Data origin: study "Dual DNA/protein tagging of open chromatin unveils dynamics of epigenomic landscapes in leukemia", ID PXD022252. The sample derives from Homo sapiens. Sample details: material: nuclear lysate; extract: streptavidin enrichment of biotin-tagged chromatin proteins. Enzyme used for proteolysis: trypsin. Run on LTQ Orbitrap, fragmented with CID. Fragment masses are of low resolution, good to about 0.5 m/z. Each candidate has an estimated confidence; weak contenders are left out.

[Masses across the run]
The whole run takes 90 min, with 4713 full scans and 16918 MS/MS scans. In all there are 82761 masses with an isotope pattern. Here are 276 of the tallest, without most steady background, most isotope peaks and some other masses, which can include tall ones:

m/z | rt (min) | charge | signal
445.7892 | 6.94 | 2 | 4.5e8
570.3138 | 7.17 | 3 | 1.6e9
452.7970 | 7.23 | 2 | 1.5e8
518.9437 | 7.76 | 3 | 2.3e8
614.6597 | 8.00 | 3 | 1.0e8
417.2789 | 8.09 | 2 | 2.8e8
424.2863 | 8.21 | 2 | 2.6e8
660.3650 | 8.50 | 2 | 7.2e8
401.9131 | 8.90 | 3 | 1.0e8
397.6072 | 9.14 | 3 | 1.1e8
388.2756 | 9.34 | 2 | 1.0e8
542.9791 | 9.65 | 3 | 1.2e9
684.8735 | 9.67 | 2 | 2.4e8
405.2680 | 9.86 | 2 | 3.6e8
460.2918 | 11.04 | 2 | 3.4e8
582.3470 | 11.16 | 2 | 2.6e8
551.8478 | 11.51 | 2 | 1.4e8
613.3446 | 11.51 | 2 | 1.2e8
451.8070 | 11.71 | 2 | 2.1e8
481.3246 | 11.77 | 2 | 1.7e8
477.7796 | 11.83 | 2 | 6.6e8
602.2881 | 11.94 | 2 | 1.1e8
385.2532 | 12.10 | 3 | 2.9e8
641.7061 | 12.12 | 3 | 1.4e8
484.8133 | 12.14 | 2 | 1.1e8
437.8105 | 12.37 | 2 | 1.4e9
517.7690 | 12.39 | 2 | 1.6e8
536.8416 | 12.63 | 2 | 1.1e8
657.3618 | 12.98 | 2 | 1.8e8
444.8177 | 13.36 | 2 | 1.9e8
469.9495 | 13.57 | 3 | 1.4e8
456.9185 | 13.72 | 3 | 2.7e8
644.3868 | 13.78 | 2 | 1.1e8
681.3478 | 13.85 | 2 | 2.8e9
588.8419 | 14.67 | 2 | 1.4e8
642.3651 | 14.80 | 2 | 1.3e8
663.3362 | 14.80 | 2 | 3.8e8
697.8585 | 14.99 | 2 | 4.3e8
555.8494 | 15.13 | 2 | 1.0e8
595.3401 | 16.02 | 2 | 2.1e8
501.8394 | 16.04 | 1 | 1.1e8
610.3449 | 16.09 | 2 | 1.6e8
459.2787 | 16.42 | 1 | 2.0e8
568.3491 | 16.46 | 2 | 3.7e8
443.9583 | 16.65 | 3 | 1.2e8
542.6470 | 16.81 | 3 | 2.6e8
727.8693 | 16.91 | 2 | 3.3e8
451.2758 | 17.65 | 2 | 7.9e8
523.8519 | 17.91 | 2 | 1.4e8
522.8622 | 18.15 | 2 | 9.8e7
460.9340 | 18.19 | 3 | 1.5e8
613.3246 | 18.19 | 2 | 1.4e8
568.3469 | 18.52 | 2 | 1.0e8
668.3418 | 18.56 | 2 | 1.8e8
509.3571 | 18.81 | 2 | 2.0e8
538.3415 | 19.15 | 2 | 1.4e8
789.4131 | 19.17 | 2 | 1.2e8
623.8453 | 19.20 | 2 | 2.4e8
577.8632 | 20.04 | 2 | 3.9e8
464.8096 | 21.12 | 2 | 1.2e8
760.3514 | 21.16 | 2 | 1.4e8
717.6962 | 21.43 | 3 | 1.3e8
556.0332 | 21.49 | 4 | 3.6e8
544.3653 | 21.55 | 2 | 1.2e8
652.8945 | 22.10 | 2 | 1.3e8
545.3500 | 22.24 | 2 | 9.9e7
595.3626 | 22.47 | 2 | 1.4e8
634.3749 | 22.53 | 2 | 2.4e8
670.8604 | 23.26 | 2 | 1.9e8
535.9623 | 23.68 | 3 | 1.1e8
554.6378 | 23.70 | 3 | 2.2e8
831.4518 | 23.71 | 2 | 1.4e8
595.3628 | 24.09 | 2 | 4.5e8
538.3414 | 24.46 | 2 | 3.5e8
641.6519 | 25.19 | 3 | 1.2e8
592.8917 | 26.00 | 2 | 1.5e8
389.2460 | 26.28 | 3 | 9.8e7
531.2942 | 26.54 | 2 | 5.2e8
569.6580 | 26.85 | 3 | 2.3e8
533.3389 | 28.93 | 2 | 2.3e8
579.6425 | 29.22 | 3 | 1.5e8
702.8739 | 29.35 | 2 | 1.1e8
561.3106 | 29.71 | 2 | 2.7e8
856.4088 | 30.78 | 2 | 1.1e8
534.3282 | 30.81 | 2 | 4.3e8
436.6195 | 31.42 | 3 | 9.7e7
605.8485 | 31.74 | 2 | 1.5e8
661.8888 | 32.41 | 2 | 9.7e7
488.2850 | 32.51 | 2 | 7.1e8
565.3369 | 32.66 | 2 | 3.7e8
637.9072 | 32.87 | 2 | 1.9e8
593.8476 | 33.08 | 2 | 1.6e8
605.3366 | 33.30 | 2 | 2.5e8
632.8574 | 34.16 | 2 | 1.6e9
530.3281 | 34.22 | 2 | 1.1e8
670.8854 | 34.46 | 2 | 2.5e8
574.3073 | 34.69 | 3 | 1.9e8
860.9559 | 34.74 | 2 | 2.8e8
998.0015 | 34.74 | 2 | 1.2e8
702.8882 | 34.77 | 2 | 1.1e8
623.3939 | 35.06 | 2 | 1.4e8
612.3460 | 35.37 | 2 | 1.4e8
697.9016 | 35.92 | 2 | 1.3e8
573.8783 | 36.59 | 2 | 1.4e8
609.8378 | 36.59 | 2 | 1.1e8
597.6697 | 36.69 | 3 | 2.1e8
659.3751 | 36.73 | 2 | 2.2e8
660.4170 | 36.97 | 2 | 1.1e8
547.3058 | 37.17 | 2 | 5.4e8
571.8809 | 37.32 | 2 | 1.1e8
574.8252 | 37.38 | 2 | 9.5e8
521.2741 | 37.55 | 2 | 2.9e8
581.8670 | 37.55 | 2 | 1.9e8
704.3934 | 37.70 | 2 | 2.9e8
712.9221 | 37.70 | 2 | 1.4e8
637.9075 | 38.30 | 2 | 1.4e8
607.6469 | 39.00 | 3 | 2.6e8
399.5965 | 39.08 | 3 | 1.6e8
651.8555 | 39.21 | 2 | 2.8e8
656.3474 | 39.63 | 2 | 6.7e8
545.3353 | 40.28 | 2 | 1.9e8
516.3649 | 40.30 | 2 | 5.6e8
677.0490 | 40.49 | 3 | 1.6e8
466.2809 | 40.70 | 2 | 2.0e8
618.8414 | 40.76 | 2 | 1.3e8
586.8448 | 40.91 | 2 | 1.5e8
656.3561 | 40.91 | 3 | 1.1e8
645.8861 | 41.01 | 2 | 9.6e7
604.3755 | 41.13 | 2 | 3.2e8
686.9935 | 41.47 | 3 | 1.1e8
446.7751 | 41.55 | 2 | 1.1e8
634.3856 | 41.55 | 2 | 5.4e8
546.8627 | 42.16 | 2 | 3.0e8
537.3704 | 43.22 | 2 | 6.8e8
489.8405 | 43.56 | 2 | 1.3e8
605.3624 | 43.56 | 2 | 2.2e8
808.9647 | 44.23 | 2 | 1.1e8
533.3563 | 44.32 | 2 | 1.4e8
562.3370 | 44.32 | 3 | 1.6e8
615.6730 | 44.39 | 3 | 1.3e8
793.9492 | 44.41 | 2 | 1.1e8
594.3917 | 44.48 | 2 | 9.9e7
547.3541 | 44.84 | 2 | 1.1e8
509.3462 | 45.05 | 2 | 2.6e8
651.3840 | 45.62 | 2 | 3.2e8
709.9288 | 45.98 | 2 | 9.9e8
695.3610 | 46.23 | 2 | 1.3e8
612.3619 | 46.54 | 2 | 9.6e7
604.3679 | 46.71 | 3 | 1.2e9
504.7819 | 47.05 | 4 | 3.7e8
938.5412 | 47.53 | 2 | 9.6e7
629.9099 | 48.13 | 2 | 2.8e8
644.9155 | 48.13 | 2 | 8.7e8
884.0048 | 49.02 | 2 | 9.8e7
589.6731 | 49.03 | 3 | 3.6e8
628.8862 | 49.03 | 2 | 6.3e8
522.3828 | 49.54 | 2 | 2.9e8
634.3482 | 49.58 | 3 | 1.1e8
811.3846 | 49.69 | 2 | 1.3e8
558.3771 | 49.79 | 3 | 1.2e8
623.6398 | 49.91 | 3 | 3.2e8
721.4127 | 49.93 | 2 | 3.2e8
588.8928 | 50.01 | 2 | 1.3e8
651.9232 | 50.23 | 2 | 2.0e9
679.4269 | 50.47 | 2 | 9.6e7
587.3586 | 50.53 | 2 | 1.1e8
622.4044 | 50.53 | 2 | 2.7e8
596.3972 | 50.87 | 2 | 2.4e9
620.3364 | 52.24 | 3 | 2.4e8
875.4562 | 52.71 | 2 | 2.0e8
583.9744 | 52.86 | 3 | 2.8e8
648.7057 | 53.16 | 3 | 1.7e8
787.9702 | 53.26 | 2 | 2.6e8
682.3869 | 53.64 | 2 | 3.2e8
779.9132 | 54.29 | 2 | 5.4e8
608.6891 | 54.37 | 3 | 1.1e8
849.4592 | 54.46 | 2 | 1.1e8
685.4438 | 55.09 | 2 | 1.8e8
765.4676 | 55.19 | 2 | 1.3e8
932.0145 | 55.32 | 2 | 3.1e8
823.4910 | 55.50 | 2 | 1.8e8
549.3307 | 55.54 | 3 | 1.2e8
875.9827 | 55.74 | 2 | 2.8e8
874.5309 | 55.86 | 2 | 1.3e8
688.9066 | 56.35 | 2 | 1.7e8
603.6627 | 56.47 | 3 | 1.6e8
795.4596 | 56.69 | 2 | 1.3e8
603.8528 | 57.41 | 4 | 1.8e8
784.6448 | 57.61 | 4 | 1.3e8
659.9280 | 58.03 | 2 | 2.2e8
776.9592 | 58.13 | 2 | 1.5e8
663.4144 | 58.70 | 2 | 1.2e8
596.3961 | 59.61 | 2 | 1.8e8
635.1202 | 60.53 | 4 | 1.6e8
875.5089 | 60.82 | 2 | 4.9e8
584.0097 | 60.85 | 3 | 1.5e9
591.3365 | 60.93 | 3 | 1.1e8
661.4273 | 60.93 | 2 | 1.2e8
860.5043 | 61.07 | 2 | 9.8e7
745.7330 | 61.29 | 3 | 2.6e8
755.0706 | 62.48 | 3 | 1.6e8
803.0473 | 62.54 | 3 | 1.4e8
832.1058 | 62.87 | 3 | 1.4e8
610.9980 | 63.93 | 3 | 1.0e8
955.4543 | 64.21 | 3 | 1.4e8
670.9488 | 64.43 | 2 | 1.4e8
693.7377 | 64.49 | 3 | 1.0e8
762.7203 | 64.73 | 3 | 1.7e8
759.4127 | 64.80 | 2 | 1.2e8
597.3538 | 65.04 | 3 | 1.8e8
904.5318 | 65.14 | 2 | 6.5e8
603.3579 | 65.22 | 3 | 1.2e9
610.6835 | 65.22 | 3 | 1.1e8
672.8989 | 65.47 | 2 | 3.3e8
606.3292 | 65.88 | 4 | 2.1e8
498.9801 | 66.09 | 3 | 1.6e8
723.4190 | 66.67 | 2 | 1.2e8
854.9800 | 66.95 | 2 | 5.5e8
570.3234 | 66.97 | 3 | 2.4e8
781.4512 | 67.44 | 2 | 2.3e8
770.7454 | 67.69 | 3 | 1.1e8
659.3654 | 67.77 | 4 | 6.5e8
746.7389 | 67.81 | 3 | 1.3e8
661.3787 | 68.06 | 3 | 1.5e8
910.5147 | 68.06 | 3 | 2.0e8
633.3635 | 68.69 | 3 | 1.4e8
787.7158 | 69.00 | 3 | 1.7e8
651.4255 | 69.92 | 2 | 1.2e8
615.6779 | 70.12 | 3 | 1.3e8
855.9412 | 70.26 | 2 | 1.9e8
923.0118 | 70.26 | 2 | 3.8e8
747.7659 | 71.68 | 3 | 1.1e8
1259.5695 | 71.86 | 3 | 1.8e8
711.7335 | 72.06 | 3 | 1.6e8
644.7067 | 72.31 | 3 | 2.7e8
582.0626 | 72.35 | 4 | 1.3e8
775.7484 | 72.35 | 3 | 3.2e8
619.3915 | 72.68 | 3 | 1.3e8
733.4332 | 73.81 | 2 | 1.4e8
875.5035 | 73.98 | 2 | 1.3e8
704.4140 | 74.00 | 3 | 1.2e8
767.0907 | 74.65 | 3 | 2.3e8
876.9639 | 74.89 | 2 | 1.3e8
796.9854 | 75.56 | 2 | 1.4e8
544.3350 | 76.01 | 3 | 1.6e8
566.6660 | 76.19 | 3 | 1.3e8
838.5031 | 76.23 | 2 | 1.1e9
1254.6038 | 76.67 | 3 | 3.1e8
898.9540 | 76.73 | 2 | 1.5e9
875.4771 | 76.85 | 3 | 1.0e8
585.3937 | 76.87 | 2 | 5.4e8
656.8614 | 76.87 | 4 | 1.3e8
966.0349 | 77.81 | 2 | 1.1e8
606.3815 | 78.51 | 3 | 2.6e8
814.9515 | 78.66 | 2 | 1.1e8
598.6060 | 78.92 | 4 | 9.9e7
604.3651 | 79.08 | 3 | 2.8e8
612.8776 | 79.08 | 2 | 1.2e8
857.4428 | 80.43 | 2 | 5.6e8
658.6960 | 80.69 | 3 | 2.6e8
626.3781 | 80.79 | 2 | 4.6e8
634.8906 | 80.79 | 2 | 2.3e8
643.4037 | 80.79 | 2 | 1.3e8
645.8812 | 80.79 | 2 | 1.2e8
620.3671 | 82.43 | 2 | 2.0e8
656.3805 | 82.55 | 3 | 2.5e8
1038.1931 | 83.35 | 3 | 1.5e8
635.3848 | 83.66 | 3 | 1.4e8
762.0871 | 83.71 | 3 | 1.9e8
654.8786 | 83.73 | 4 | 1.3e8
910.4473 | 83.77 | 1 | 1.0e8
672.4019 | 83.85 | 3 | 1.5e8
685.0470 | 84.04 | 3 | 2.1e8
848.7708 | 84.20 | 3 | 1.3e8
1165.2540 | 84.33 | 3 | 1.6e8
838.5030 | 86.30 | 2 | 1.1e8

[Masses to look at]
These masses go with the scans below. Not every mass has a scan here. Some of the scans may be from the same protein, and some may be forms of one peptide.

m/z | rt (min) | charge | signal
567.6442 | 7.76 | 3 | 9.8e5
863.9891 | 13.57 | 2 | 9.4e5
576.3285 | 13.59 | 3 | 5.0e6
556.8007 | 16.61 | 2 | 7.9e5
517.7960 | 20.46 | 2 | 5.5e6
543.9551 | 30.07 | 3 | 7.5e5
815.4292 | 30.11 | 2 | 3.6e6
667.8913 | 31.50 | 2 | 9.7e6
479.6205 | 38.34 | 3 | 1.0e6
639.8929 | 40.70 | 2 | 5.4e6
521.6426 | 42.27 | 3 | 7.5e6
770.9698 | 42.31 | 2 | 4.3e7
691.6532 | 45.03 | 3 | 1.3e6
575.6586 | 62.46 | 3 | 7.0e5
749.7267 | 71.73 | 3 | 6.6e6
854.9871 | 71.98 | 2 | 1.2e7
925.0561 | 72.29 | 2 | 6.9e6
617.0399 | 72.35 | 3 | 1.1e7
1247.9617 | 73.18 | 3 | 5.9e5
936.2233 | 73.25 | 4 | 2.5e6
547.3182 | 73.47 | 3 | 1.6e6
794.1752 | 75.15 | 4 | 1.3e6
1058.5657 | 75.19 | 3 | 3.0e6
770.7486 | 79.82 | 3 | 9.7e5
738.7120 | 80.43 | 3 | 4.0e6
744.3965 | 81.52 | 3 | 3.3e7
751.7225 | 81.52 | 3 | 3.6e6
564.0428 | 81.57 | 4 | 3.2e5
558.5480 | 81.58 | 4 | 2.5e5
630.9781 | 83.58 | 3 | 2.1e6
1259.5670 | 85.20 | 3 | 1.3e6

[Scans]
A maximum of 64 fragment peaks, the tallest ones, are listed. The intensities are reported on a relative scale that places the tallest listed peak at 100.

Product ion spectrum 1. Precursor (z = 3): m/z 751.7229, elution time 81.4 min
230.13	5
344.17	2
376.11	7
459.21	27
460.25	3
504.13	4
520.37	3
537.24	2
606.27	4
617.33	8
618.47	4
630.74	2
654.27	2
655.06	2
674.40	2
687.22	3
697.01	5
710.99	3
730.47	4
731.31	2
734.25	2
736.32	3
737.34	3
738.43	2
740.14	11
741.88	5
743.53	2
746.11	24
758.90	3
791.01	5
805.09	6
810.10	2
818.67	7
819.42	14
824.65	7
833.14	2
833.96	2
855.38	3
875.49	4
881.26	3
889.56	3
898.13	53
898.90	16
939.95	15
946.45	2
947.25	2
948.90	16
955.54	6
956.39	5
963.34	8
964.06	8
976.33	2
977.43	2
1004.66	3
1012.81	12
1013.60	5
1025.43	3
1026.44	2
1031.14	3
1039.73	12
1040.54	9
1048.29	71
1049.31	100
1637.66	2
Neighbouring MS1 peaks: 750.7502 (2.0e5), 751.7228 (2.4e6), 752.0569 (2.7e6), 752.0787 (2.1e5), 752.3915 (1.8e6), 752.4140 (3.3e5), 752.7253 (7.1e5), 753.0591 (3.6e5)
Peak labels: {"376.11": "y1 +K[TMT6plex]", "504.13": "y2 +Q", "617.33": "y3 +L", "855.38": "y5 +SE[Cation:Na]", "1025.43": "y7 +GI", "730.47": "y11^2", "758.90": "y12^2 +G", "824.65": "y13^2 +M", "898.13": "y14^2 +F", "955.54": "y15^2 +D", "344.17": "b1 +[TMT6plex]-N", "459.21": "b2 +D", "606.27": "b3 +F", "881.26": "b6 +MGS", "743.53": "b12^2", "875.49": "b14^2 +E[Cation:Na]L", "976.33": "b7-18", "460.25": "b2 M+1", "618.47": "y3 M+1", "1026.44": "y7 M+1"}
Rank 1: [TMT6plex]-NDFMGSLSFGISELQK[TMT6plex] with a sodium ion in place of a proton (+21.982 Da); the site is not settled [90%]
From: Isoform Beta-II of Protein kinase C beta type (PRKCB, P05771-2) (or a close relative)

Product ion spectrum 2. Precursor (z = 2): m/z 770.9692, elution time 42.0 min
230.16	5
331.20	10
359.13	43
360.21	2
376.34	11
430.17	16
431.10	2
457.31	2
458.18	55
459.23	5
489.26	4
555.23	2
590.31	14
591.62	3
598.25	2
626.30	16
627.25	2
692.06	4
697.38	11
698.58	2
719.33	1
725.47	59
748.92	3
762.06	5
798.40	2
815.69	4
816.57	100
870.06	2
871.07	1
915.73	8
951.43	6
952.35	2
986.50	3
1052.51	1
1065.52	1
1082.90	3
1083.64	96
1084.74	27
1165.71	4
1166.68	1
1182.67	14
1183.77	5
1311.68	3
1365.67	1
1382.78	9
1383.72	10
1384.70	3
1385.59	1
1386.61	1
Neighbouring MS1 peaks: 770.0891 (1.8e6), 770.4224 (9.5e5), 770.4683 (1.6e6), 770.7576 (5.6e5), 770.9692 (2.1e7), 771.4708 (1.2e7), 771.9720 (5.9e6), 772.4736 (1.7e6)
Peak labels: {"376.34": "y1 +K[TMT6plex]", "489.26": "y2 +L", "590.31": "y3 +T", "719.33": "y4 +E", "816.57": "y5 +P", "986.50": "y7 +AV", "1083.64": "y8 +P", "1182.67": "y9 +V", "359.13": "b1 +[TMT6plex]-E", "458.18": "b2 +V", "555.23": "b3 +P", "626.30": "b4 +A", "725.47": "b5 +V", "951.43": "b7 +PE", "1052.51": "b8 +T", "798.40": "y5-18", "331.20": "a1", "430.17": "a2", "598.25": "a4", "697.38": "a5", "762.06": "parent-18^2", "360.21": "b1 M+1", "459.23": "b2 M+1", "627.25": "b4 M+1", "952.35": "b7 M+1", "1084.74": "y8 M+1", "1183.77": "y9 M+1"}
Rank 1: [TMT6plex]-EVPAVPETLK[TMT6plex] [99%]
From: Large ribosomal subunit protein uL30 (RPL7, P18124)

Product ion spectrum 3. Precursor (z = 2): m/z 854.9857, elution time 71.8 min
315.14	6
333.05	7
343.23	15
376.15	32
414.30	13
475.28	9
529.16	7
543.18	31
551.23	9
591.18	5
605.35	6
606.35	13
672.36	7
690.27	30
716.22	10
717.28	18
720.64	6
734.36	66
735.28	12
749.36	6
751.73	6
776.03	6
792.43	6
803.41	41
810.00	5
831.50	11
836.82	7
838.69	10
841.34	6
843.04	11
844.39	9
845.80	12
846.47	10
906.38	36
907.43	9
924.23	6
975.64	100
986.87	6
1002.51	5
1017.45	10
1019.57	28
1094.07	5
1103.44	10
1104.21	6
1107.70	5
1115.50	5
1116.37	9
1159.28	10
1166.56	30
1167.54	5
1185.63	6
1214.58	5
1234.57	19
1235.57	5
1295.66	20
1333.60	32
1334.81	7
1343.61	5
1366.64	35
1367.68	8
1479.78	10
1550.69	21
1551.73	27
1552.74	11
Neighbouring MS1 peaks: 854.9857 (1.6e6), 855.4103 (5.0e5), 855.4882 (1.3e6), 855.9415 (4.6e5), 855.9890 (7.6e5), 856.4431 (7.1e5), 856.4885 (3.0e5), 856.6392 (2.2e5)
Peak labels: {"376.15": "y1 +K[TMT6plex]", "475.28": "y2 +V", "606.35": "y3 +M", "734.36": "y4 +Q", "906.38": "y6 +GD", "1019.57": "y7 +L", "1166.56": "y8 +F", "1295.66": "y9 +E", "1366.64": "y10 +A", "343.23": "b1 +[TMT6plex]-L", "414.30": "b2 +A", "543.18": "b3 +E", "690.27": "b4 +F", "803.41": "b5 +L", "975.64": "b7 +GD", "1103.44": "b8 +Q", "1234.57": "b9 +M", "1333.60": "b10 +V", "717.28": "y4-17", "1002.51": "y7-17", "672.36": "b4-18", "315.14": "a1", "845.80": "parent-18^2", "735.28": "y4 M+1", "907.43": "y6 M+1", "1167.54": "y8 M+1", "1235.57": "b9 M+1", "1367.68": "y10 M+1"}
Rank 1: [TMT6plex]-LAEFLGDQMVK[TMT6plex] [99%]
From: DNA polymerase epsilon catalytic subunit A (POLE, Q07864)

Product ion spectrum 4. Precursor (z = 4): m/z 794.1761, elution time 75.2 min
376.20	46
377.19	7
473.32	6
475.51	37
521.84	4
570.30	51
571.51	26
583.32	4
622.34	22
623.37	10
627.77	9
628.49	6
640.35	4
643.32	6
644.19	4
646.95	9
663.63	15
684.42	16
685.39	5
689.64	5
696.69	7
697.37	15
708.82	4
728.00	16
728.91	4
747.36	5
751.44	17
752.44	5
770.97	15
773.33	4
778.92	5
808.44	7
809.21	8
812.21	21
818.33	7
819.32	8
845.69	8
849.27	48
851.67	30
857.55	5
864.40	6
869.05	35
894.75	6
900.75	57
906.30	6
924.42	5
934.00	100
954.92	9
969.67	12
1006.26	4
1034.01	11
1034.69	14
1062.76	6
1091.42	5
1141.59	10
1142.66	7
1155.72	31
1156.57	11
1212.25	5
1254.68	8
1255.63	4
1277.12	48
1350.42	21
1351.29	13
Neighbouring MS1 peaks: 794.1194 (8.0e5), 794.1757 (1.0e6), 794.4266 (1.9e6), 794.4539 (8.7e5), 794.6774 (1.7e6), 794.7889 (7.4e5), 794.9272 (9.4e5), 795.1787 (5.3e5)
Peak labels: {"376.20": "y1 +K[TMT6plex]", "475.51": "y2 +V", "622.34": "y3 +F", "751.44": "y4 +E", "864.40": "y5 +L", "851.67": "b6", "583.32": "b9^2 +VNT", "640.35": "b11^2 +GG", "697.37": "b12^2 +I", "812.21": "b14^2 +TE", "934.00": "b16^2 +IM", "969.67": "b17^2 +A", "1034.01": "b18^2 +E", "1062.76": "b19^2 +G", "1155.72": "b21^2 +GE", "1212.25": "b22^2 +L", "1277.12": "b23^2 +E", "1350.42": "b24^2 +F", "377.19": "y1 M+1", "623.37": "y3 M+1", "752.44": "y4 M+1"}
Rank 1: [TMT6plex]-RPPPSSVNTGGITEIMAEGGELEFVK[TMT6plex] [99%]
From: RNA N(6)-adenosine-methyltransferase METTL16 (METTL16, Q86W50)

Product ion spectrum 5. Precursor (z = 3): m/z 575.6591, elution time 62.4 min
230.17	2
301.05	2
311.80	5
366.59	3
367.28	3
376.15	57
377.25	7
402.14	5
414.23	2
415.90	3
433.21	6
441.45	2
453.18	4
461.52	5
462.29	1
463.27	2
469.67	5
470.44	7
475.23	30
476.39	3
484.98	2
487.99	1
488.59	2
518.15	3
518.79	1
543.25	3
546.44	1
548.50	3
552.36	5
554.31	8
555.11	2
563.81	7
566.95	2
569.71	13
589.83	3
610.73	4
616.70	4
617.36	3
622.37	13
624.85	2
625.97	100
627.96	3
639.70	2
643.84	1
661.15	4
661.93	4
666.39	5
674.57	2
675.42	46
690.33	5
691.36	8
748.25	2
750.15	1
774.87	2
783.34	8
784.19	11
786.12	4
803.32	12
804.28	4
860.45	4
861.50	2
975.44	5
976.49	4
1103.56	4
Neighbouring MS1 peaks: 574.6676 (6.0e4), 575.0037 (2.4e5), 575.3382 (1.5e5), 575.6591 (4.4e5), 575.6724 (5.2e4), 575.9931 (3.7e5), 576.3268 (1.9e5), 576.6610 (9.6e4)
Against scan 3, this peptide measures about 16.00 Da heavier. Shared peaks include that scan's b2, b3, b4, b5, b7, b8, y1 and y2. Moved by the same mass: scan 3's y3 to 622.37.
Peak labels: {"376.15": "y1 +K[TMT6plex]", "475.23": "y2 +V", "622.37": "y3 +M[Oxidation]", "433.21": "y5^2 +DQ", "518.15": "y7^2 +LG", "414.23": "b2 +[TMT6plex]-LA", "543.25": "b3 +E", "690.33": "b4 +F", "803.32": "b5 +L", "402.14": "b5^2", "860.45": "b6 +G", "975.44": "b7 +D", "1103.56": "b8 +Q", "552.36": "b8^2", "625.97": "b9^2 +M[Oxidation]", "675.42": "b10^2 +V", "616.70": "b9-18^2", "569.71": "parent-18^3", "377.25": "y1 M+1", "476.39": "y2 M+1", "804.28": "b5 M+1", "861.50": "b6 M+1"}
Rank 1: [TMT6plex]-LAEFLGDQM[Oxidation]VK[TMT6plex] [99%]
From: DNA polymerase epsilon catalytic subunit A (POLE, Q07864)

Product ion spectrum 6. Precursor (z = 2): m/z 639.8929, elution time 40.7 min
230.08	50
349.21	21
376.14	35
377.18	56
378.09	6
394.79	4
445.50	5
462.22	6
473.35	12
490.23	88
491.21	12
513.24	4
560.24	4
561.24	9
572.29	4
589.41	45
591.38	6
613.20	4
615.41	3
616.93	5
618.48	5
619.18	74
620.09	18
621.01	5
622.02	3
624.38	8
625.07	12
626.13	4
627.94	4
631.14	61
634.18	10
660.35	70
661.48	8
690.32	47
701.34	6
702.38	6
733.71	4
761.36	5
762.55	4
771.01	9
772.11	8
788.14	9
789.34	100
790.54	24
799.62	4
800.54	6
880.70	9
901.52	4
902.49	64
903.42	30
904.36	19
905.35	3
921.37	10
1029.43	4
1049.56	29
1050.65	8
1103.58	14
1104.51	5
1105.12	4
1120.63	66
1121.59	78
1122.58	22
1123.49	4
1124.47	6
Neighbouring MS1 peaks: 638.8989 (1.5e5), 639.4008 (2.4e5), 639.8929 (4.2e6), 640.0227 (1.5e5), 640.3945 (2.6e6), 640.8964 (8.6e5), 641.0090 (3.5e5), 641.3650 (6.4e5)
Peak labels: {"376.14": "y1 +K[TMT6plex]", "589.41": "y3 +VN", "660.35": "y4 +A", "789.34": "y5 +E", "902.49": "y6 +L", "377.18": "b1 +[TMT6plex]-F", "619.18": "b3 +LE", "690.32": "b4 +A", "572.29": "y3-17", "349.21": "a1", "462.22": "a2", "591.38": "a3", "761.36": "a5", "490.23": "y2 or b2", "631.14": "parent-18^2", "378.09": "b1 M+1", "620.09": "b3 M+1", "661.48": "y4 M+1", "790.54": "y5 M+1"}
Rank 1: [TMT6plex]-FLEAVNK[TMT6plex] [99%]
From: 26S proteasome regulatory subunit 7 (PSMC2, P35998) (or a close relative)

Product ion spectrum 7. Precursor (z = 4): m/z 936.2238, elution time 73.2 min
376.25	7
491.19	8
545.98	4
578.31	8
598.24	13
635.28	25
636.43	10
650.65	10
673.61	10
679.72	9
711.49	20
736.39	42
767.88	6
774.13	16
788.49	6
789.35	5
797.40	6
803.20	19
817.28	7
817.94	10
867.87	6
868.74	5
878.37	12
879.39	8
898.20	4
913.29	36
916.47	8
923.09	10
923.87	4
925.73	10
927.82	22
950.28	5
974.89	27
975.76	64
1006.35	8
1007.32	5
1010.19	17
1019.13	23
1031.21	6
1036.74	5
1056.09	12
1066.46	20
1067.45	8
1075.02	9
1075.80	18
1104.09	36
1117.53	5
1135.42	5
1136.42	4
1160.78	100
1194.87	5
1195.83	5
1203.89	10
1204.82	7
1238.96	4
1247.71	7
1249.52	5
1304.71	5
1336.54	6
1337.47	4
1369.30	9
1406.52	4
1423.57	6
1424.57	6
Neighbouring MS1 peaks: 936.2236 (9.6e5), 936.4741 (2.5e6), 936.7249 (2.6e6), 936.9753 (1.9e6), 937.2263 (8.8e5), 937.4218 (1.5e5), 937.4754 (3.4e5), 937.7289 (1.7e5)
Peak labels: {"376.25": "y1 +K[TMT6plex]", "491.19": "y2 +D", "578.31": "y3 +S", "635.28": "y4 +G", "878.37": "y6 +DQ", "1006.35": "y7 +Q", "1135.42": "y8 +E", "1249.52": "y9 +N", "1336.54": "y10 +S", "1423.57": "y11 +S", "797.40": "y13^2 +GI", "767.88": "b12^2", "925.73": "b15^2 +VTD", "974.89": "b16^2 +V", "1075.02": "b18^2 +SL", "1203.89": "b21^2 +GIS", "1117.53": "y8-18", "598.24": "b9^2 or b4-18", "636.43": "y4 M+1", "879.39": "y6 M+1", "1007.32": "y7 M+1", "1337.47": "y10 M+1"}
Rank 1: [TMT6plex]-ISDAITHLNPENVTDVSLGISSNEQDQGSDK[TMT6plex] [99%]
From: CCR4-NOT transcription complex subunit 10 (CNOT10, Q9H9A5)

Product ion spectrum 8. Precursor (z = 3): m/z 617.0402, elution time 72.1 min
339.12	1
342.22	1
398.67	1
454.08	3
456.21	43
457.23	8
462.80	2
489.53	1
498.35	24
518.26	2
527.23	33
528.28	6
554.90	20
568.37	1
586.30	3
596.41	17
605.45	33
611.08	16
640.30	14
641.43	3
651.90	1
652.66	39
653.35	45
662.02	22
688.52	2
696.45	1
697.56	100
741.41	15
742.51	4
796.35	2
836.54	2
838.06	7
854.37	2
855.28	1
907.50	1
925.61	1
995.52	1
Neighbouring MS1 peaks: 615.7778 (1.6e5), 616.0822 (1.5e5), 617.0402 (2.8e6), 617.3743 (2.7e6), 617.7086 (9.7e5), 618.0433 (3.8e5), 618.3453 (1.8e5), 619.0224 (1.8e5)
Peak labels: {"456.21": "y4", "527.23": "y5 +A", "640.30": "y6 +L", "741.41": "y7 +T", "586.30": "b4", "462.80": "b7^2 +PIQ", "995.52": "b8 +A", "498.35": "b8^2", "554.90": "b9^2 +L", "605.45": "b10^2 +T", "662.02": "b11^2 +L", "697.56": "b12^2 +A", "838.06": "b15^2 +PAI", "596.41": "b10-18^2", "611.08": "parent-18^3", "528.28": "y5 M+1", "641.43": "y6 M+1", "742.51": "y7 M+1"}
Rank 1: [TMT6plex]-SAPTPIQALTLAPAIR [99%]
From: ATP-dependent RNA helicase DDX24 (DDX24, Q9GZR7)

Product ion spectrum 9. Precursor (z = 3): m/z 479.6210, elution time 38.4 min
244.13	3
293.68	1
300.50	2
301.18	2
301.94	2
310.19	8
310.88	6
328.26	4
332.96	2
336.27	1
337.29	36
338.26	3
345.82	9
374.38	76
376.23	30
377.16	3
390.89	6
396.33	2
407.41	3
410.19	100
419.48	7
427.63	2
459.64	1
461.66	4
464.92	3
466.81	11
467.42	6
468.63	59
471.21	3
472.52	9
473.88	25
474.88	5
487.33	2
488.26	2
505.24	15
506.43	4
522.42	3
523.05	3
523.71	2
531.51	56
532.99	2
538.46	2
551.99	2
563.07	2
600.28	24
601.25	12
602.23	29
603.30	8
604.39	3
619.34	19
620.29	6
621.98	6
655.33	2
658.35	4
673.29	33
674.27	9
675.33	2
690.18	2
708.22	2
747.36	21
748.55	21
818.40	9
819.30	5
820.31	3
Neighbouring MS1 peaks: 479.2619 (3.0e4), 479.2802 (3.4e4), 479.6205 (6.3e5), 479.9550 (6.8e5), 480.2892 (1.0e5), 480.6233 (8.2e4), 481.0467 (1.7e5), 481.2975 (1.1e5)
Peak labels: {"376.23": "y1 +K[TMT6plex]", "505.24": "y2 +E", "619.34": "y3 +N", "310.19": "y3^2", "345.82": "y4^2 +A", "301.18": "b1 +[TMT6plex]-A", "600.28": "b4 +SVL", "747.36": "b5 +F", "374.38": "b5^2", "818.40": "b6 +A", "410.19": "b6^2", "531.51": "b8^2 +NE", "602.23": "y3-17", "673.29": "y4-17", "466.81": "b7^2 or y6-18^2", "473.88": "parent-18^3", "377.16": "y1 M+1", "506.43": "y2 M+1", "603.30": "y3-17 M+1", "620.29": "y3 M+1", "674.27": "y4-17 M+1", "819.30": "b6 M+1"}
Rank 1: [TMT6plex]-ASVLFANEK[TMT6plex] [99%]
From: Cell division cycle protein 27 homolog (CDC27, P30260)

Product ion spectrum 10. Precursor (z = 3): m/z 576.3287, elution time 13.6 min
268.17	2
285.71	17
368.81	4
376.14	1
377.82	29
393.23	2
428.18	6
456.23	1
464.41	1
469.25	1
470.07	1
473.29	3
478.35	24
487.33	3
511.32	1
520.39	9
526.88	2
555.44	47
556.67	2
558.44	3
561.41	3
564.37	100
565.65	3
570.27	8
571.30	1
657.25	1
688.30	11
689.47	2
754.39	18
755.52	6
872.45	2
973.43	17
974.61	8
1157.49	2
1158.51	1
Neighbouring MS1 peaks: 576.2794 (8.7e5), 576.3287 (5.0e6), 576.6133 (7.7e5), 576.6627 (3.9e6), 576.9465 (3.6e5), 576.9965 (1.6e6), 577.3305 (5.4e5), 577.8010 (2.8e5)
Peak labels: {"285.71": "y3^2 +PPK[TMT6plex]", "754.39": "y5 +PS", "377.82": "y5^2", "520.39": "y8^2 +PST", "688.30": "b5", "872.45": "b7 +PS", "973.43": "b8 +T", "487.33": "b8^2", "1157.49": "b10 +PS", "478.35": "b8-18^2", "689.47": "b5 M+1", "755.52": "y5 M+1", "974.61": "b8 M+1", "1158.51": "b10 M+1"}
Rank 1: [TMT6plex]-GSVSQPSTPSPPK[TMT6plex] [99%]
From: Protein transport protein Sec16A (SEC16A, O15027)

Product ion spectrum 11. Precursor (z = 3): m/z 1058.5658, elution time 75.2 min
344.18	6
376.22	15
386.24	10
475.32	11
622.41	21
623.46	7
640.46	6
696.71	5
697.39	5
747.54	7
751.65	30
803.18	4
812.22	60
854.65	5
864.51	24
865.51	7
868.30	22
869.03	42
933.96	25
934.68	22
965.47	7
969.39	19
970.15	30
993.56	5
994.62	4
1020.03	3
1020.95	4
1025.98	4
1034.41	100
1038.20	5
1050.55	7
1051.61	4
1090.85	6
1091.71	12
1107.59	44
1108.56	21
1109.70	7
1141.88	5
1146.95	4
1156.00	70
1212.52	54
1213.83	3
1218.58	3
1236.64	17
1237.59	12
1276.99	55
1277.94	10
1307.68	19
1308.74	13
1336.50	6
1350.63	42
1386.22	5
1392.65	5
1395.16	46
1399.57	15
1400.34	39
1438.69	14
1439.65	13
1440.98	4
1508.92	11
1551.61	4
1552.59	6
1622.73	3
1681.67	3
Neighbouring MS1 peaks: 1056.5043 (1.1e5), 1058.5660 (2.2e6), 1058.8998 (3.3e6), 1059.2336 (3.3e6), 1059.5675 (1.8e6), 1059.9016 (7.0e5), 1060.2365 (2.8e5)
Same neutral mass as scan 4, in a different charge state and at about the same time. Recurring here: scan 4's b21^2, b22^2, b23^2, b24^2, y1, y2, y3 and y5.
Peak labels: {"376.22": "y1 +K[TMT6plex]", "475.32": "y2 +V", "622.41": "y3 +F", "864.51": "y5 +LE", "993.56": "y6 +E", "1050.55": "y7 +G", "1107.59": "y8 +G", "1236.64": "y9 +E", "1307.68": "y10 +A", "1438.69": "y11 +M", "1395.16": "y25^2", "386.24": "b1 +[TMT6plex]-R", "640.46": "b11^2", "1392.65": "b12 +I", "1622.73": "b14 +TE", "812.22": "b14^2", "868.30": "b15^2 +I", "933.96": "b16^2 +M", "969.39": "b17^2 +A", "1034.41": "b18^2 +E", "1156.00": "b21^2 +GGE", "1212.52": "b22^2 +L", "1276.99": "b23^2 +E", "1350.63": "b24^2 +F", "1399.57": "b25^2 +V", "1218.58": "y9-18", "623.46": "y3 M+1", "865.51": "y5 M+1", "994.62": "y6 M+1", "1051.61": "y7 M+1", "1108.56": "y8 M+1", "1237.59": "y9 M+1", "1308.74": "y10 M+1", "1439.65": "y11 M+1"}
Rank 1: [TMT6plex]-RPPPSSVNTGGITEIMAEGGELEFVK[TMT6plex] [99%]
From: RNA N(6)-adenosine-methyltransferase METTL16 (METTL16, Q86W50)

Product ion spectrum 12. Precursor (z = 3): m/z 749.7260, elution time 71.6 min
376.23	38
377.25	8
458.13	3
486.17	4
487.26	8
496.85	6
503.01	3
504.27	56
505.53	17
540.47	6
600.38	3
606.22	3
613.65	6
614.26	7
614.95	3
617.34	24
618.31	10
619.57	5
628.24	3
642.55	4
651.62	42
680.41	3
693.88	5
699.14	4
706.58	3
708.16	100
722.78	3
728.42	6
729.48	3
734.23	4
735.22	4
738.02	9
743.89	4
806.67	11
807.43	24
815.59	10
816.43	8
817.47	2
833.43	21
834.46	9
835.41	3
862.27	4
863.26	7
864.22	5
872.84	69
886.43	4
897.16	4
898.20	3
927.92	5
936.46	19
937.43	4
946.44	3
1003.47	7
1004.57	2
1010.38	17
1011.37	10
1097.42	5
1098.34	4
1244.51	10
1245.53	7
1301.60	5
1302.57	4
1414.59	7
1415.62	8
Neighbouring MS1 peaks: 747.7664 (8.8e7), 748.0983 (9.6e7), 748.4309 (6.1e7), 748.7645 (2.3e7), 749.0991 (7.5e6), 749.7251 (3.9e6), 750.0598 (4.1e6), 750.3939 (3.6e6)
Compared with scan 1, the neutral mass is about 5.99 Da lighter. Recurring here: scan 1's b3, y1, y2 and y3. Shifted by that mass, divided by the ion's charge: that scan's b14^2 to 872.84.
Peak labels: {"376.23": "y1 +K[TMT6plex]", "504.27": "y2 +Q", "617.34": "y3 +L", "833.43": "y5 +SE", "946.44": "y6 +I", "1003.47": "y7 +G", "606.22": "b3 +[TMT6plex]-NDF", "1010.38": "b7", "1097.42": "b8 +S", "1244.51": "b9 +F", "1301.60": "b10 +G", "651.62": "b10^2", "1414.59": "b11 +I", "708.16": "b11^2", "872.84": "b14^2 +SEL", "936.46": "b15^2 +Q", "487.26": "y2-17", "600.38": "y3-17", "728.42": "y4-18", "735.22": "b4-18", "806.67": "b13-18^2", "377.25": "y1 M+1", "618.31": "y3 M+1", "729.48": "y4-18 M+1", "834.46": "y5 M+1", "1004.57": "y7 M+1", "1011.37": "b7 M+1", "1098.34": "b8 M+1", "1245.53": "b9 M+1", "1302.57": "b10 M+1"}
Rank 1: [TMT6plex]-NDFM[Oxidation]GSLSFGISELQK[TMT6plex] [99%]
From: Isoform Beta-II of Protein kinase C beta type (PRKCB, P05771-2) (or a close relative)

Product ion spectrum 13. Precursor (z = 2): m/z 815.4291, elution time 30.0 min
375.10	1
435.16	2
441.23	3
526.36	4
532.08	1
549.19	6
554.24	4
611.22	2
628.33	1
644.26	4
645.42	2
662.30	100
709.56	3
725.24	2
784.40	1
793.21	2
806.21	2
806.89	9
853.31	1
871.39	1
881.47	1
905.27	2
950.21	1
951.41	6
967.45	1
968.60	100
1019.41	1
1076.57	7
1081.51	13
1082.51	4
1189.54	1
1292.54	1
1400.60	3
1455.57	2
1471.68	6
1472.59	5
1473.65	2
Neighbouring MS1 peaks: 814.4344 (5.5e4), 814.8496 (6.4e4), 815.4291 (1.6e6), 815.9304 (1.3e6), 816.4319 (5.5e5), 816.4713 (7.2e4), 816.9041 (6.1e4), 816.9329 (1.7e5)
Peak labels: {"549.19": "y4", "662.30": "y5 +L", "1076.57": "y10", "441.23": "b2 +[TMT6plex]-PN", "554.24": "b3 +L", "611.22": "b4 +G", "968.60": "b8", "1081.51": "b9 +L", "644.26": "y5-18", "951.41": "b8-17", "526.36": "a3", "1082.51": "b9 M+1"}
Rank 1: [TMT6plex]-PNLGNGADLPNYR [99%]
From: Nuclear migration protein nudC (NUDC, Q9Y266)

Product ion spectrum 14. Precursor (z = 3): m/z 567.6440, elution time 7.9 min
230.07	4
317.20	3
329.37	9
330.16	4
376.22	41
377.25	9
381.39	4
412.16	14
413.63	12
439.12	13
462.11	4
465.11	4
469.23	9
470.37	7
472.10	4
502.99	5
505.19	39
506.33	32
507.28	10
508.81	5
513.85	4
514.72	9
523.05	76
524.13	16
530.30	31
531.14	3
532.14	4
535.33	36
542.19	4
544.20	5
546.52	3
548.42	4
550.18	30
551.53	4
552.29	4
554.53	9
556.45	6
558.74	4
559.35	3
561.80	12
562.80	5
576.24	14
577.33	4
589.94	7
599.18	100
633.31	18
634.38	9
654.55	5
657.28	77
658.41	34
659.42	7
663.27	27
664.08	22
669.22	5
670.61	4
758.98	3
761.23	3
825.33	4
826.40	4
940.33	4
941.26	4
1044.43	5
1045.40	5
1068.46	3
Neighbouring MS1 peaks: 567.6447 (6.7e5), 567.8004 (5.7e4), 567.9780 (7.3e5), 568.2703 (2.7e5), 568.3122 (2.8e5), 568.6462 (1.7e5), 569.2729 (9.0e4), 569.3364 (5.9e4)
Peak labels: {"376.22": "y1 +K[TMT6plex]", "505.19": "y2 +E", "576.24": "y3 +A", "633.31": "y4 +G", "317.20": "y4^2", "439.12": "y6^2 +DQ", "1044.43": "y8 +PA", "523.05": "y8^2", "758.98": "y10^2 +DK[TMT6plex]", "530.30": "y11^3 +A", "657.28": "b4", "329.37": "b4^2", "825.33": "b6 +PA", "413.63": "b6^2", "940.33": "b7 +D", "1068.46": "b8 +Q", "599.18": "b10^2 +GA", "663.27": "b11^2 +E", "554.53": "b9-18^2 or b9-17^2", "561.80": "parent-18^3", "377.25": "y1 M+1", "577.33": "y3 M+1", "634.38": "y4 M+1", "658.41": "b4 M+1"}
Rank 1: [Acetyl]-AADK[TMT6plex]PADQGAEK[TMT6plex] [99%]
From: CCR4-NOT transcription complex subunit 10 (CNOT10, Q9H9A5)

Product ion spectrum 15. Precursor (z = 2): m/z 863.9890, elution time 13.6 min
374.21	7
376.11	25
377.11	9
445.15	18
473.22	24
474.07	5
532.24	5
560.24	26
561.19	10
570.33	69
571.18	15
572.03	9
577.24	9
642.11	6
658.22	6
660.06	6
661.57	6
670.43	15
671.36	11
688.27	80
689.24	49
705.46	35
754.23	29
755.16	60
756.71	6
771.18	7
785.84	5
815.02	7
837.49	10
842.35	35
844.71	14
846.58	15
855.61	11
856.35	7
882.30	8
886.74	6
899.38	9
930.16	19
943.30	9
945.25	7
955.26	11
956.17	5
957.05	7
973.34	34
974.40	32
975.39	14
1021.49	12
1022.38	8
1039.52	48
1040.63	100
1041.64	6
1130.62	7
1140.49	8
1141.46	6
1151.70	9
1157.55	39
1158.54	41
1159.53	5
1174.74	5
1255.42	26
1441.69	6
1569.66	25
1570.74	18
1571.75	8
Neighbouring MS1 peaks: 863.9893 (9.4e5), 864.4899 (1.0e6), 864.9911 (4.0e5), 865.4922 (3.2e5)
Same neutral mass as scan 10, in a different charge state and at about the same time. Shared peaks include that scan's b5, b8, b10 and y5.
Peak labels: {"376.11": "y1 +K[TMT6plex]", "570.33": "y3 +PP", "754.23": "y5 +PS", "1039.52": "y8 +PST", "374.21": "b2 +[TMT6plex]-GS", "560.24": "b4 +VS", "688.27": "b5 +Q", "973.34": "b8 +PST", "1157.55": "b10 +PS", "837.49": "y6-18", "1021.49": "y8-18", "670.43": "b5-18", "1140.49": "b10-17", "445.15": "a3", "532.24": "a4", "473.22": "b3 or y2", "561.19": "b4 M+1", "571.18": "y3 M+1", "1022.38": "y8-18 M+1", "1141.46": "b10-17 M+1"}
Rank 1: [TMT6plex]-GSVSQPSTPSPPK[TMT6plex] [99%]
From: Protein transport protein Sec16A (SEC16A, O15027)

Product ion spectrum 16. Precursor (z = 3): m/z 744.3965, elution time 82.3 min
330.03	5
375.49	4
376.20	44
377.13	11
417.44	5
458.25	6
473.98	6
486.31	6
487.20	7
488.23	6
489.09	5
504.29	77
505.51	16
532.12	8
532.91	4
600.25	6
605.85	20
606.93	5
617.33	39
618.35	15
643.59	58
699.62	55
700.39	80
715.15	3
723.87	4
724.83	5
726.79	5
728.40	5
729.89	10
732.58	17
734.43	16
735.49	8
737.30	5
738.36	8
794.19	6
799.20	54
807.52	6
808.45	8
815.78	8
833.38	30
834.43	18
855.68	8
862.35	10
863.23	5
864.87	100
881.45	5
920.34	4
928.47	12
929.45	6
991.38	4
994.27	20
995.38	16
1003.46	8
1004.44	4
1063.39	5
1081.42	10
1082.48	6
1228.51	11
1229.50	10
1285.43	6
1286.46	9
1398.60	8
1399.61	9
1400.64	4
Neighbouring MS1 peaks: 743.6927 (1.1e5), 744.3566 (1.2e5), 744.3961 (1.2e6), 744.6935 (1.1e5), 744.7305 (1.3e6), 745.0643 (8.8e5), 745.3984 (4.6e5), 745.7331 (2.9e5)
Relative to scan 12, this peptide measures about 15.99 Da lighter. The peaks in common include scan 12's y1, y2, y3, y5 and y7. Moved by the same mass, divided by the ion's charge: that scan's b7 to 994.27, b8 to 1081.42, b9 to 1228.51, b10 to 1285.43, b10^2 to 643.59.
Peak labels: {"376.20": "y1 +K[TMT6plex]", "504.29": "y2 +Q", "617.33": "y3 +L", "833.38": "y5 +SE", "1003.46": "y7 +GI", "737.30": "b4", "794.19": "b5 +G", "881.45": "b6 +S", "994.27": "b7 +L", "1081.42": "b8 +S", "1228.51": "b9 +F", "1285.43": "b10 +G", "643.59": "b10^2", "1398.60": "b11 +I", "699.62": "b11^2", "864.87": "b14^2 +SEL", "486.31": "y2-18", "487.20": "y2-17", "600.25": "y3-17", "728.40": "y4-18", "1063.39": "b8-18", "532.12": "b8-18^2", "605.85": "b9-18^2", "734.43": "b12-18^2", "928.47": "b15^2 or y6-18", "738.36": "parent-18^3", "377.13": "y1 M+1", "618.35": "y3 M+1", "834.43": "y5 M+1", "995.38": "b7 M+1", "1004.44": "y7 M+1", "1082.48": "b8 M+1", "1229.50": "b9 M+1", "1399.61": "b11 M+1"}
Rank 1: [TMT6plex]-NDFMGSLSFGISELQK[TMT6plex] [99%]
From: Isoform Beta-II of Protein kinase C beta type (PRKCB, P05771-2) (or a close relative)

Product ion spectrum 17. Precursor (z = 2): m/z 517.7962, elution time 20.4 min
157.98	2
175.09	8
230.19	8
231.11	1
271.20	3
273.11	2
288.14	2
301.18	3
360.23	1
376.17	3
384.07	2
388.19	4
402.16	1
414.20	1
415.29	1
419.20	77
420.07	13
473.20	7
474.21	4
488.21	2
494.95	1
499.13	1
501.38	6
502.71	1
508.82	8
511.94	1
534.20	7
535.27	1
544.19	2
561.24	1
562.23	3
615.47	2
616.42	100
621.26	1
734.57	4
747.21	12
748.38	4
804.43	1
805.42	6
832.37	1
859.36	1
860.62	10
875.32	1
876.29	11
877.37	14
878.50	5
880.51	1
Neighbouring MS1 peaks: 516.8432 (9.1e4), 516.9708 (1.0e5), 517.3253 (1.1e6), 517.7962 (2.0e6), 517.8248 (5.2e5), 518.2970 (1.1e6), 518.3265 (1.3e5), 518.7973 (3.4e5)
Peak labels: {"175.09": "y1 +R", "288.14": "y2 +L", "419.20": "y3 +M", "534.20": "y4 +N[Deamidated]", "301.18": "b1 +[TMT6plex]-A", "388.19": "b2 +S", "501.38": "b3 +I", "616.42": "b4 +N[Deamidated]", "747.21": "b5 +M", "860.62": "b6 +L", "271.20": "y2-17", "273.11": "a1", "473.20": "a3", "508.82": "parent-18^2", "420.07": "y3 M+1", "535.27": "y4 M+1", "748.38": "b5 M+1"}
Rank 1: [TMT6plex]-ASIN[Deamidated]MLR [99%]
From: Large ribosomal subunit protein uL30 (RPL7, P18124)

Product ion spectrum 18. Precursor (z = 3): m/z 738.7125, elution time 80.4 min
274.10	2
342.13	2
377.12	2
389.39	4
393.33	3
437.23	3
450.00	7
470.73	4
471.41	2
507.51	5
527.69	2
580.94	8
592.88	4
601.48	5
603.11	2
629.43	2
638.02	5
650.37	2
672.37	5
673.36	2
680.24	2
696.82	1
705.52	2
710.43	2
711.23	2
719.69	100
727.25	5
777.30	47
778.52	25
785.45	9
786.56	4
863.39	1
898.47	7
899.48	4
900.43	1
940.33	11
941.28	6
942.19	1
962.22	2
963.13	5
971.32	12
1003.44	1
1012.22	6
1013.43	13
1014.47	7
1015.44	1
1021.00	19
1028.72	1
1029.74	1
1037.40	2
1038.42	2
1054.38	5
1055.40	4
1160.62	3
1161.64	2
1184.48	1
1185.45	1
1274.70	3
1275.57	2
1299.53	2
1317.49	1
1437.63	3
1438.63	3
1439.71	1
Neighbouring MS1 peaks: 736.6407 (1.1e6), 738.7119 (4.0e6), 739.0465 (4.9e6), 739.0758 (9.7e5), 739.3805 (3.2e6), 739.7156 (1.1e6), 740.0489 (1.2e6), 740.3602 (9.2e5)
Peak labels: {"437.23": "y3 +YVR", "777.30": "y6 +PDQ", "389.39": "y6^2", "940.33": "y7 +Y", "470.73": "y7^2", "1054.38": "y8 +N", "601.48": "y9^2 +F", "672.37": "b4", "785.45": "b5 +L", "898.47": "b6 +L", "1013.43": "b7 +D", "1160.62": "b8 +F", "580.94": "b8^2", "1274.70": "b9 +N", "638.02": "b9^2", "1437.63": "b10 +Y", "719.69": "b10^2", "971.32": "b14^2", "1021.00": "b15^2 +V", "1037.40": "y8-17", "710.43": "b10-18^2", "673.36": "b4 M+1", "786.56": "b5 M+1", "899.48": "b6 M+1", "941.28": "y7 M+1", "1014.47": "b7 M+1", "1055.40": "y8 M+1", "1161.64": "b8 M+1", "1275.57": "b9 M+1", "1438.63": "b10 M+1"}
Rank 1: [TMT6plex]-EALELLDFNYPDQYVR [99%]
From: Phosphatidylinositol 4,5-bisphosphate 3-kinase catalytic subunit beta isoform (PIK3CB, P42338)

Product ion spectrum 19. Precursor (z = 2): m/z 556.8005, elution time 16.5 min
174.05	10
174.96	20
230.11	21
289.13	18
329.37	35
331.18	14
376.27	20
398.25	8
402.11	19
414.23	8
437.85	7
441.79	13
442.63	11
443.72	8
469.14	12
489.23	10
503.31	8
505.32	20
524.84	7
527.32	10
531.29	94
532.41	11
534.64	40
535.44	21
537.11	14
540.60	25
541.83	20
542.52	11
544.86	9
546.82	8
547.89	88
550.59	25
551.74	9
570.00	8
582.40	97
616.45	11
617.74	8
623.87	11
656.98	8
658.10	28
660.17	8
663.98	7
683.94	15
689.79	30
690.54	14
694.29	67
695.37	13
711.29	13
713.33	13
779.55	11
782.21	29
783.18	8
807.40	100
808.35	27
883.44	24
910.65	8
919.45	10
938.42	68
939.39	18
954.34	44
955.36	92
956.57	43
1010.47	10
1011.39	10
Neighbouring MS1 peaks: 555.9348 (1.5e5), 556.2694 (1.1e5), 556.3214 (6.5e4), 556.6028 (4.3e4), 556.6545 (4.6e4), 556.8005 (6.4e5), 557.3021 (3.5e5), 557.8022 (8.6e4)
Peak labels: {"174.96": "y1 +R", "582.40": "y4 +YLM", "711.29": "y5 +E", "782.21": "y6 +A", "331.18": "b1 +[TMT6plex]-T", "402.11": "b2 +A", "531.29": "b3 +E", "694.29": "b4 +Y", "807.40": "b5 +L", "938.42": "b6 +M", "289.13": "y2-17", "503.31": "a3", "547.89": "parent-18^2", "532.41": "b3 M+1", "695.37": "b4 M+1", "783.18": "y6 M+1", "808.35": "b5 M+1", "939.39": "b6 M+1"}
Rank 1: [TMT6plex]-TAEYLMR [99%]
From: Ribosomal protein S6 kinase delta-1 (RPS6KC1, Q96S38)

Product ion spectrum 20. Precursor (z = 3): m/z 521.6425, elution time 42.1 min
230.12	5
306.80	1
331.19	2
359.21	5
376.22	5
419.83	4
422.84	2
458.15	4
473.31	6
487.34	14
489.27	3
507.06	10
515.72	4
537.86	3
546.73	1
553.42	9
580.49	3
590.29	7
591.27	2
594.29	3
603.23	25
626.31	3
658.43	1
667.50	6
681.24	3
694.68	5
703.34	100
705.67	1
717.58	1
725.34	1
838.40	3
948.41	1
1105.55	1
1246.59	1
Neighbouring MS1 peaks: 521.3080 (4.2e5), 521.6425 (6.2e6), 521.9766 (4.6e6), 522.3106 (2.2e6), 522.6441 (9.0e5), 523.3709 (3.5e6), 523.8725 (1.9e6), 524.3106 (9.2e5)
Compared with scan 2, the neutral mass is about 21.98 Da heavier. Shared peaks include that scan's b2, b4, b5, y1, y2 and y3. Moved by the same mass: that scan's y5 to 838.40, y8 to 1105.55.
Peak labels: {"376.22": "y1 +K[TMT6plex]", "489.27": "y2 +L", "590.29": "y3 +T", "838.40": "y5 +PE[Cation:Na]", "419.83": "y5^2", "1105.55": "y8 +PAV", "553.42": "y8^2", "603.23": "y9^2 +V", "458.15": "b2 +[TMT6plex]-EV", "626.31": "b4 +PA", "725.34": "b5 +V", "487.34": "b7^2 +PE[Cation:Na]", "537.86": "b8^2 +T", "515.72": "parent-18^3", "591.27": "y3 M+1"}
Rank 1: [TMT6plex]-EVPAVPETLK[TMT6plex] and a sodium ion in place of a proton (+21.982 Da), position not fixed by the fragments [90%]
From: Large ribosomal subunit protein uL30 (RPL7, P18124)

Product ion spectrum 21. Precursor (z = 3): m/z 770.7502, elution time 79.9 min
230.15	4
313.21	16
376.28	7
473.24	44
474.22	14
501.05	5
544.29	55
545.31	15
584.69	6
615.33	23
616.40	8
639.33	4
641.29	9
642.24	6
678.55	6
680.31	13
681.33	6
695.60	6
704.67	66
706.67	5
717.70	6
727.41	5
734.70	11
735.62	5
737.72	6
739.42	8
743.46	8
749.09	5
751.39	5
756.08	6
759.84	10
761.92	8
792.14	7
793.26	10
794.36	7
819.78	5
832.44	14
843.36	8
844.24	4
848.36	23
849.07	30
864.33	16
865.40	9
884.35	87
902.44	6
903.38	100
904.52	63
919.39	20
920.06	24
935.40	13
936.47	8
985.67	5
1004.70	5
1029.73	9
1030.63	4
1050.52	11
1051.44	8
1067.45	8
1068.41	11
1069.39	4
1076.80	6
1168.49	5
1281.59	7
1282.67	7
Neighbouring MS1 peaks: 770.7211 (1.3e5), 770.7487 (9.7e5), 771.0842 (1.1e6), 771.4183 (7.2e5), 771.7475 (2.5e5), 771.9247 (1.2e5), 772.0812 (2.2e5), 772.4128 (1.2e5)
Peak labels: {"376.28": "y1 +K[TMT6plex]", "473.24": "y2 +D[Dehydrated]", "544.29": "y3 +A", "615.33": "y4 +A", "843.36": "y6 +DL", "704.67": "y11^2", "832.44": "b6", "903.38": "b7 +A", "1168.49": "b10 +PPA", "584.69": "b10^2", "1281.59": "b11 +L", "641.29": "b11^2", "734.70": "b12^2 +W", "848.36": "b14^2 +DL", "884.35": "b15^2 +A", "919.39": "b16^2 +A", "474.22": "y2 M+1", "545.31": "y3 M+1", "616.40": "y4 M+1", "844.24": "y6 M+1", "904.52": "b7 M+1"}
Rank 1: [TMT6plex]-ESDTGLAPPALWDLAAD[Dehydrated]K[TMT6plex] [90%]
From: 26S proteasome regulatory subunit 7 (PSMC2, P35998)

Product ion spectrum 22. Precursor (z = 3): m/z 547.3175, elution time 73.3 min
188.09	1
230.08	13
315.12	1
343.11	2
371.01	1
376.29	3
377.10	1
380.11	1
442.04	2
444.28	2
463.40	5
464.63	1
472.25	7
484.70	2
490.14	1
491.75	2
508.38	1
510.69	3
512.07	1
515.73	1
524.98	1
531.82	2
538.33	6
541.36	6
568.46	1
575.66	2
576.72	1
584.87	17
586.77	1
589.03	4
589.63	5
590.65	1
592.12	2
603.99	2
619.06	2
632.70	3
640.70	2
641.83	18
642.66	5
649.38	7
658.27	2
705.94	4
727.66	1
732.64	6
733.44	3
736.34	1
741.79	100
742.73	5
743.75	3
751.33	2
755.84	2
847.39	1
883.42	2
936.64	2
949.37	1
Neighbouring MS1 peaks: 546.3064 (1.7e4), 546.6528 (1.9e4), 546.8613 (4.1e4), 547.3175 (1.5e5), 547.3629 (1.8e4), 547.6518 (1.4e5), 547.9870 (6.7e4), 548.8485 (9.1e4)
Peak labels: none
Rank 1: unknown

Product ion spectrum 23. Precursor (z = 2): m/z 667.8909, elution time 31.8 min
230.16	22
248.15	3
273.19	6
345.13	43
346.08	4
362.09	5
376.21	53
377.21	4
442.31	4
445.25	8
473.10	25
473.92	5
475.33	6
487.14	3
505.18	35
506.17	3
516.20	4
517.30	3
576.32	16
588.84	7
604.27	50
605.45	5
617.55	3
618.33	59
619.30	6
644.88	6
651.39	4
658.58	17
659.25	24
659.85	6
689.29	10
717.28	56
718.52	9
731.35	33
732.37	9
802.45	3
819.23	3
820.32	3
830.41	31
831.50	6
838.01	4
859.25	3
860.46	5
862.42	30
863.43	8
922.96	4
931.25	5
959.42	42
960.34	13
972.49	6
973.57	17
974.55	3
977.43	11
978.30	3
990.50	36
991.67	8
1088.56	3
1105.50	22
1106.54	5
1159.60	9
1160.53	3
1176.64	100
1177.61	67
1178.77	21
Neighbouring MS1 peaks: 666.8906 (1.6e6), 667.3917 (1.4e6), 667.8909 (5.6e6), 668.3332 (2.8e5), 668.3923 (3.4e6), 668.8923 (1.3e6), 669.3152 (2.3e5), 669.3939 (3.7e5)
Peak labels: {"376.21": "y1 +K[TMT6plex]", "505.18": "y2 +E", "618.33": "y3 +L", "731.35": "y4 +I", "862.42": "y5 +M", "990.50": "y6 +Q", "345.13": "b1 +[TMT6plex]-D", "473.10": "b2 +Q", "604.27": "b3 +M", "717.28": "b4 +I", "830.41": "b5 +L", "959.42": "b6 +E", "972.49": "y6-18", "973.57": "y6-17", "445.25": "a2", "576.32": "a3", "689.29": "a4", "802.45": "a5", "658.58": "parent-18^2", "377.21": "y1 M+1", "473.92": "b2 M+1", "506.17": "y2 M+1", "605.45": "b3 M+1", "619.30": "y3 M+1", "732.37": "y4 M+1", "831.50": "b5 M+1", "863.43": "y5 M+1", "960.34": "b6 M+1", "974.55": "y6-17 M+1", "991.67": "y6 M+1"}
Rank 1: [TMT6plex]-DQMILEK[TMT6plex] [99%]
From: Protein FAM76A (FAM76A, Q8TAV0) (or a close relative)

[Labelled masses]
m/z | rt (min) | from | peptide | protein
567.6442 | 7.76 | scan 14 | [Acetyl]-AADK[TMT6plex]PADQGAEK[TMT6plex] | CNOT10
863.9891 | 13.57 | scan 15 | [TMT6plex]-GSVSQPSTPSPPK[TMT6plex] | SEC16A
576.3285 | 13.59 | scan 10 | [TMT6plex]-GSVSQPSTPSPPK[TMT6plex] | SEC16A
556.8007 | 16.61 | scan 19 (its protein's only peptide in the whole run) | [TMT6plex]-TAEYLMR | RPS6KC1 (rests on one peptide)
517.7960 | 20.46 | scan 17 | [TMT6plex]-ASIN[Deamidated]MLR | RPL7
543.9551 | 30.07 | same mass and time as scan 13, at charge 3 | [TMT6plex]-PNLGNGADLPNYR | NUDC
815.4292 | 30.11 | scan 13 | [TMT6plex]-PNLGNGADLPNYR | NUDC
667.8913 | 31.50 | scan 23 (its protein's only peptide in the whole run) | [TMT6plex]-DQMILEK[TMT6plex] | FAM76A (or a close relative) (rests on one peptide)
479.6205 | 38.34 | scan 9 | [TMT6plex]-ASVLFANEK[TMT6plex] | CDC27
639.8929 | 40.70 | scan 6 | [TMT6plex]-FLEAVNK[TMT6plex] | PSMC2 (or a close relative)
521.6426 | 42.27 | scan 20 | [TMT6plex]-EVPAVPETLK[TMT6plex] with a sodium ion in place of a proton (+21.982 Da) (unlocalised) | RPL7
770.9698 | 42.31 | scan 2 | [TMT6plex]-EVPAVPETLK[TMT6plex] | RPL7
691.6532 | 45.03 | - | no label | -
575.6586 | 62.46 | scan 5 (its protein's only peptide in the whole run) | [TMT6plex]-LAEFLGDQM[Oxidation]VK[TMT6plex] | POLE (rests on one peptide)
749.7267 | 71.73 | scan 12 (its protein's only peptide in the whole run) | [TMT6plex]-NDFM[Oxidation]GSLSFGISELQK[TMT6plex] | PRKCB (or a close relative) (rests on one peptide)
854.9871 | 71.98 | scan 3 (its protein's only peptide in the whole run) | [TMT6plex]-LAEFLGDQMVK[TMT6plex] | POLE (rests on one peptide)
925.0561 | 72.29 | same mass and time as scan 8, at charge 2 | [TMT6plex]-SAPTPIQALTLAPAIR | DDX24
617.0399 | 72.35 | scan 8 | [TMT6plex]-SAPTPIQALTLAPAIR | DDX24
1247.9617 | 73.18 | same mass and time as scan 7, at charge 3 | [TMT6plex]-ISDAITHLNPENVTDVSLGISSNEQDQGSDK[TMT6plex] | CNOT10
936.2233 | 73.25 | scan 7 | [TMT6plex]-ISDAITHLNPENVTDVSLGISSNEQDQGSDK[TMT6plex] | CNOT10
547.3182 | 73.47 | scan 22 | no label | -
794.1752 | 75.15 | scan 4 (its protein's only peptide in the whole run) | [TMT6plex]-RPPPSSVNTGGITEIMAEGGELEFVK[TMT6plex] | METTL16 (rests on one peptide)
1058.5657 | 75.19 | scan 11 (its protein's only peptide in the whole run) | [TMT6plex]-RPPPSSVNTGGITEIMAEGGELEFVK[TMT6plex] | METTL16 (rests on one peptide)
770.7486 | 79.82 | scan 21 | [TMT6plex]-ESDTGLAPPALWDLAAD[Dehydrated]K[TMT6plex] | PSMC2
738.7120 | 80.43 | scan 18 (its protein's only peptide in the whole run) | [TMT6plex]-EALELLDFNYPDQYVR | PIK3CB (rests on one peptide)
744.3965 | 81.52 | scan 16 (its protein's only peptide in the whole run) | [TMT6plex]-NDFMGSLSFGISELQK[TMT6plex] | PRKCB (or a close relative) (rests on one peptide)
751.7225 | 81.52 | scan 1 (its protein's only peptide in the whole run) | [TMT6plex]-NDFMGSLSFGISELQK[TMT6plex] + a sodium ion in place of a proton (+21.982 Da) (site open) | PRKCB (or a close relative) (rests on one peptide)
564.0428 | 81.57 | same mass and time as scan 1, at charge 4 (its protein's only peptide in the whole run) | [TMT6plex]-NDFMGSLSFGISELQK[TMT6plex] + a sodium ion in place of a proton (+21.982 Da) (site open) | PRKCB (or a close relative) (rests on one peptide)
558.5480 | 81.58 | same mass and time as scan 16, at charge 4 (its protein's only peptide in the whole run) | [TMT6plex]-NDFMGSLSFGISELQK[TMT6plex] | PRKCB (or a close relative) (rests on one peptide)
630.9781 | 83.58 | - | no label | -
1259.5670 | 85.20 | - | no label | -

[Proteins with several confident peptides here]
- Scans 2, 17 and 20: 2 peptides of Large ribosomal subunit protein uL30 (RPL7, P18124). These scans cover residues 10-19 and 128-134 of its 248 residues.
- Scans 6 and 21: 2 peptides of 26S proteasome regulatory subunit 7 (PSMC2, P35998). These scans cover residues 67-84 and 409-415 of its 433 residues. 1 of the peptides could also come from a close relative.
- Scans 7 and 14: 2 peptides of CCR4-NOT transcription complex subunit 10 (CNOT10, Q9H9A5). These scans cover residues 2-13 and 587-617 of its 744 residues.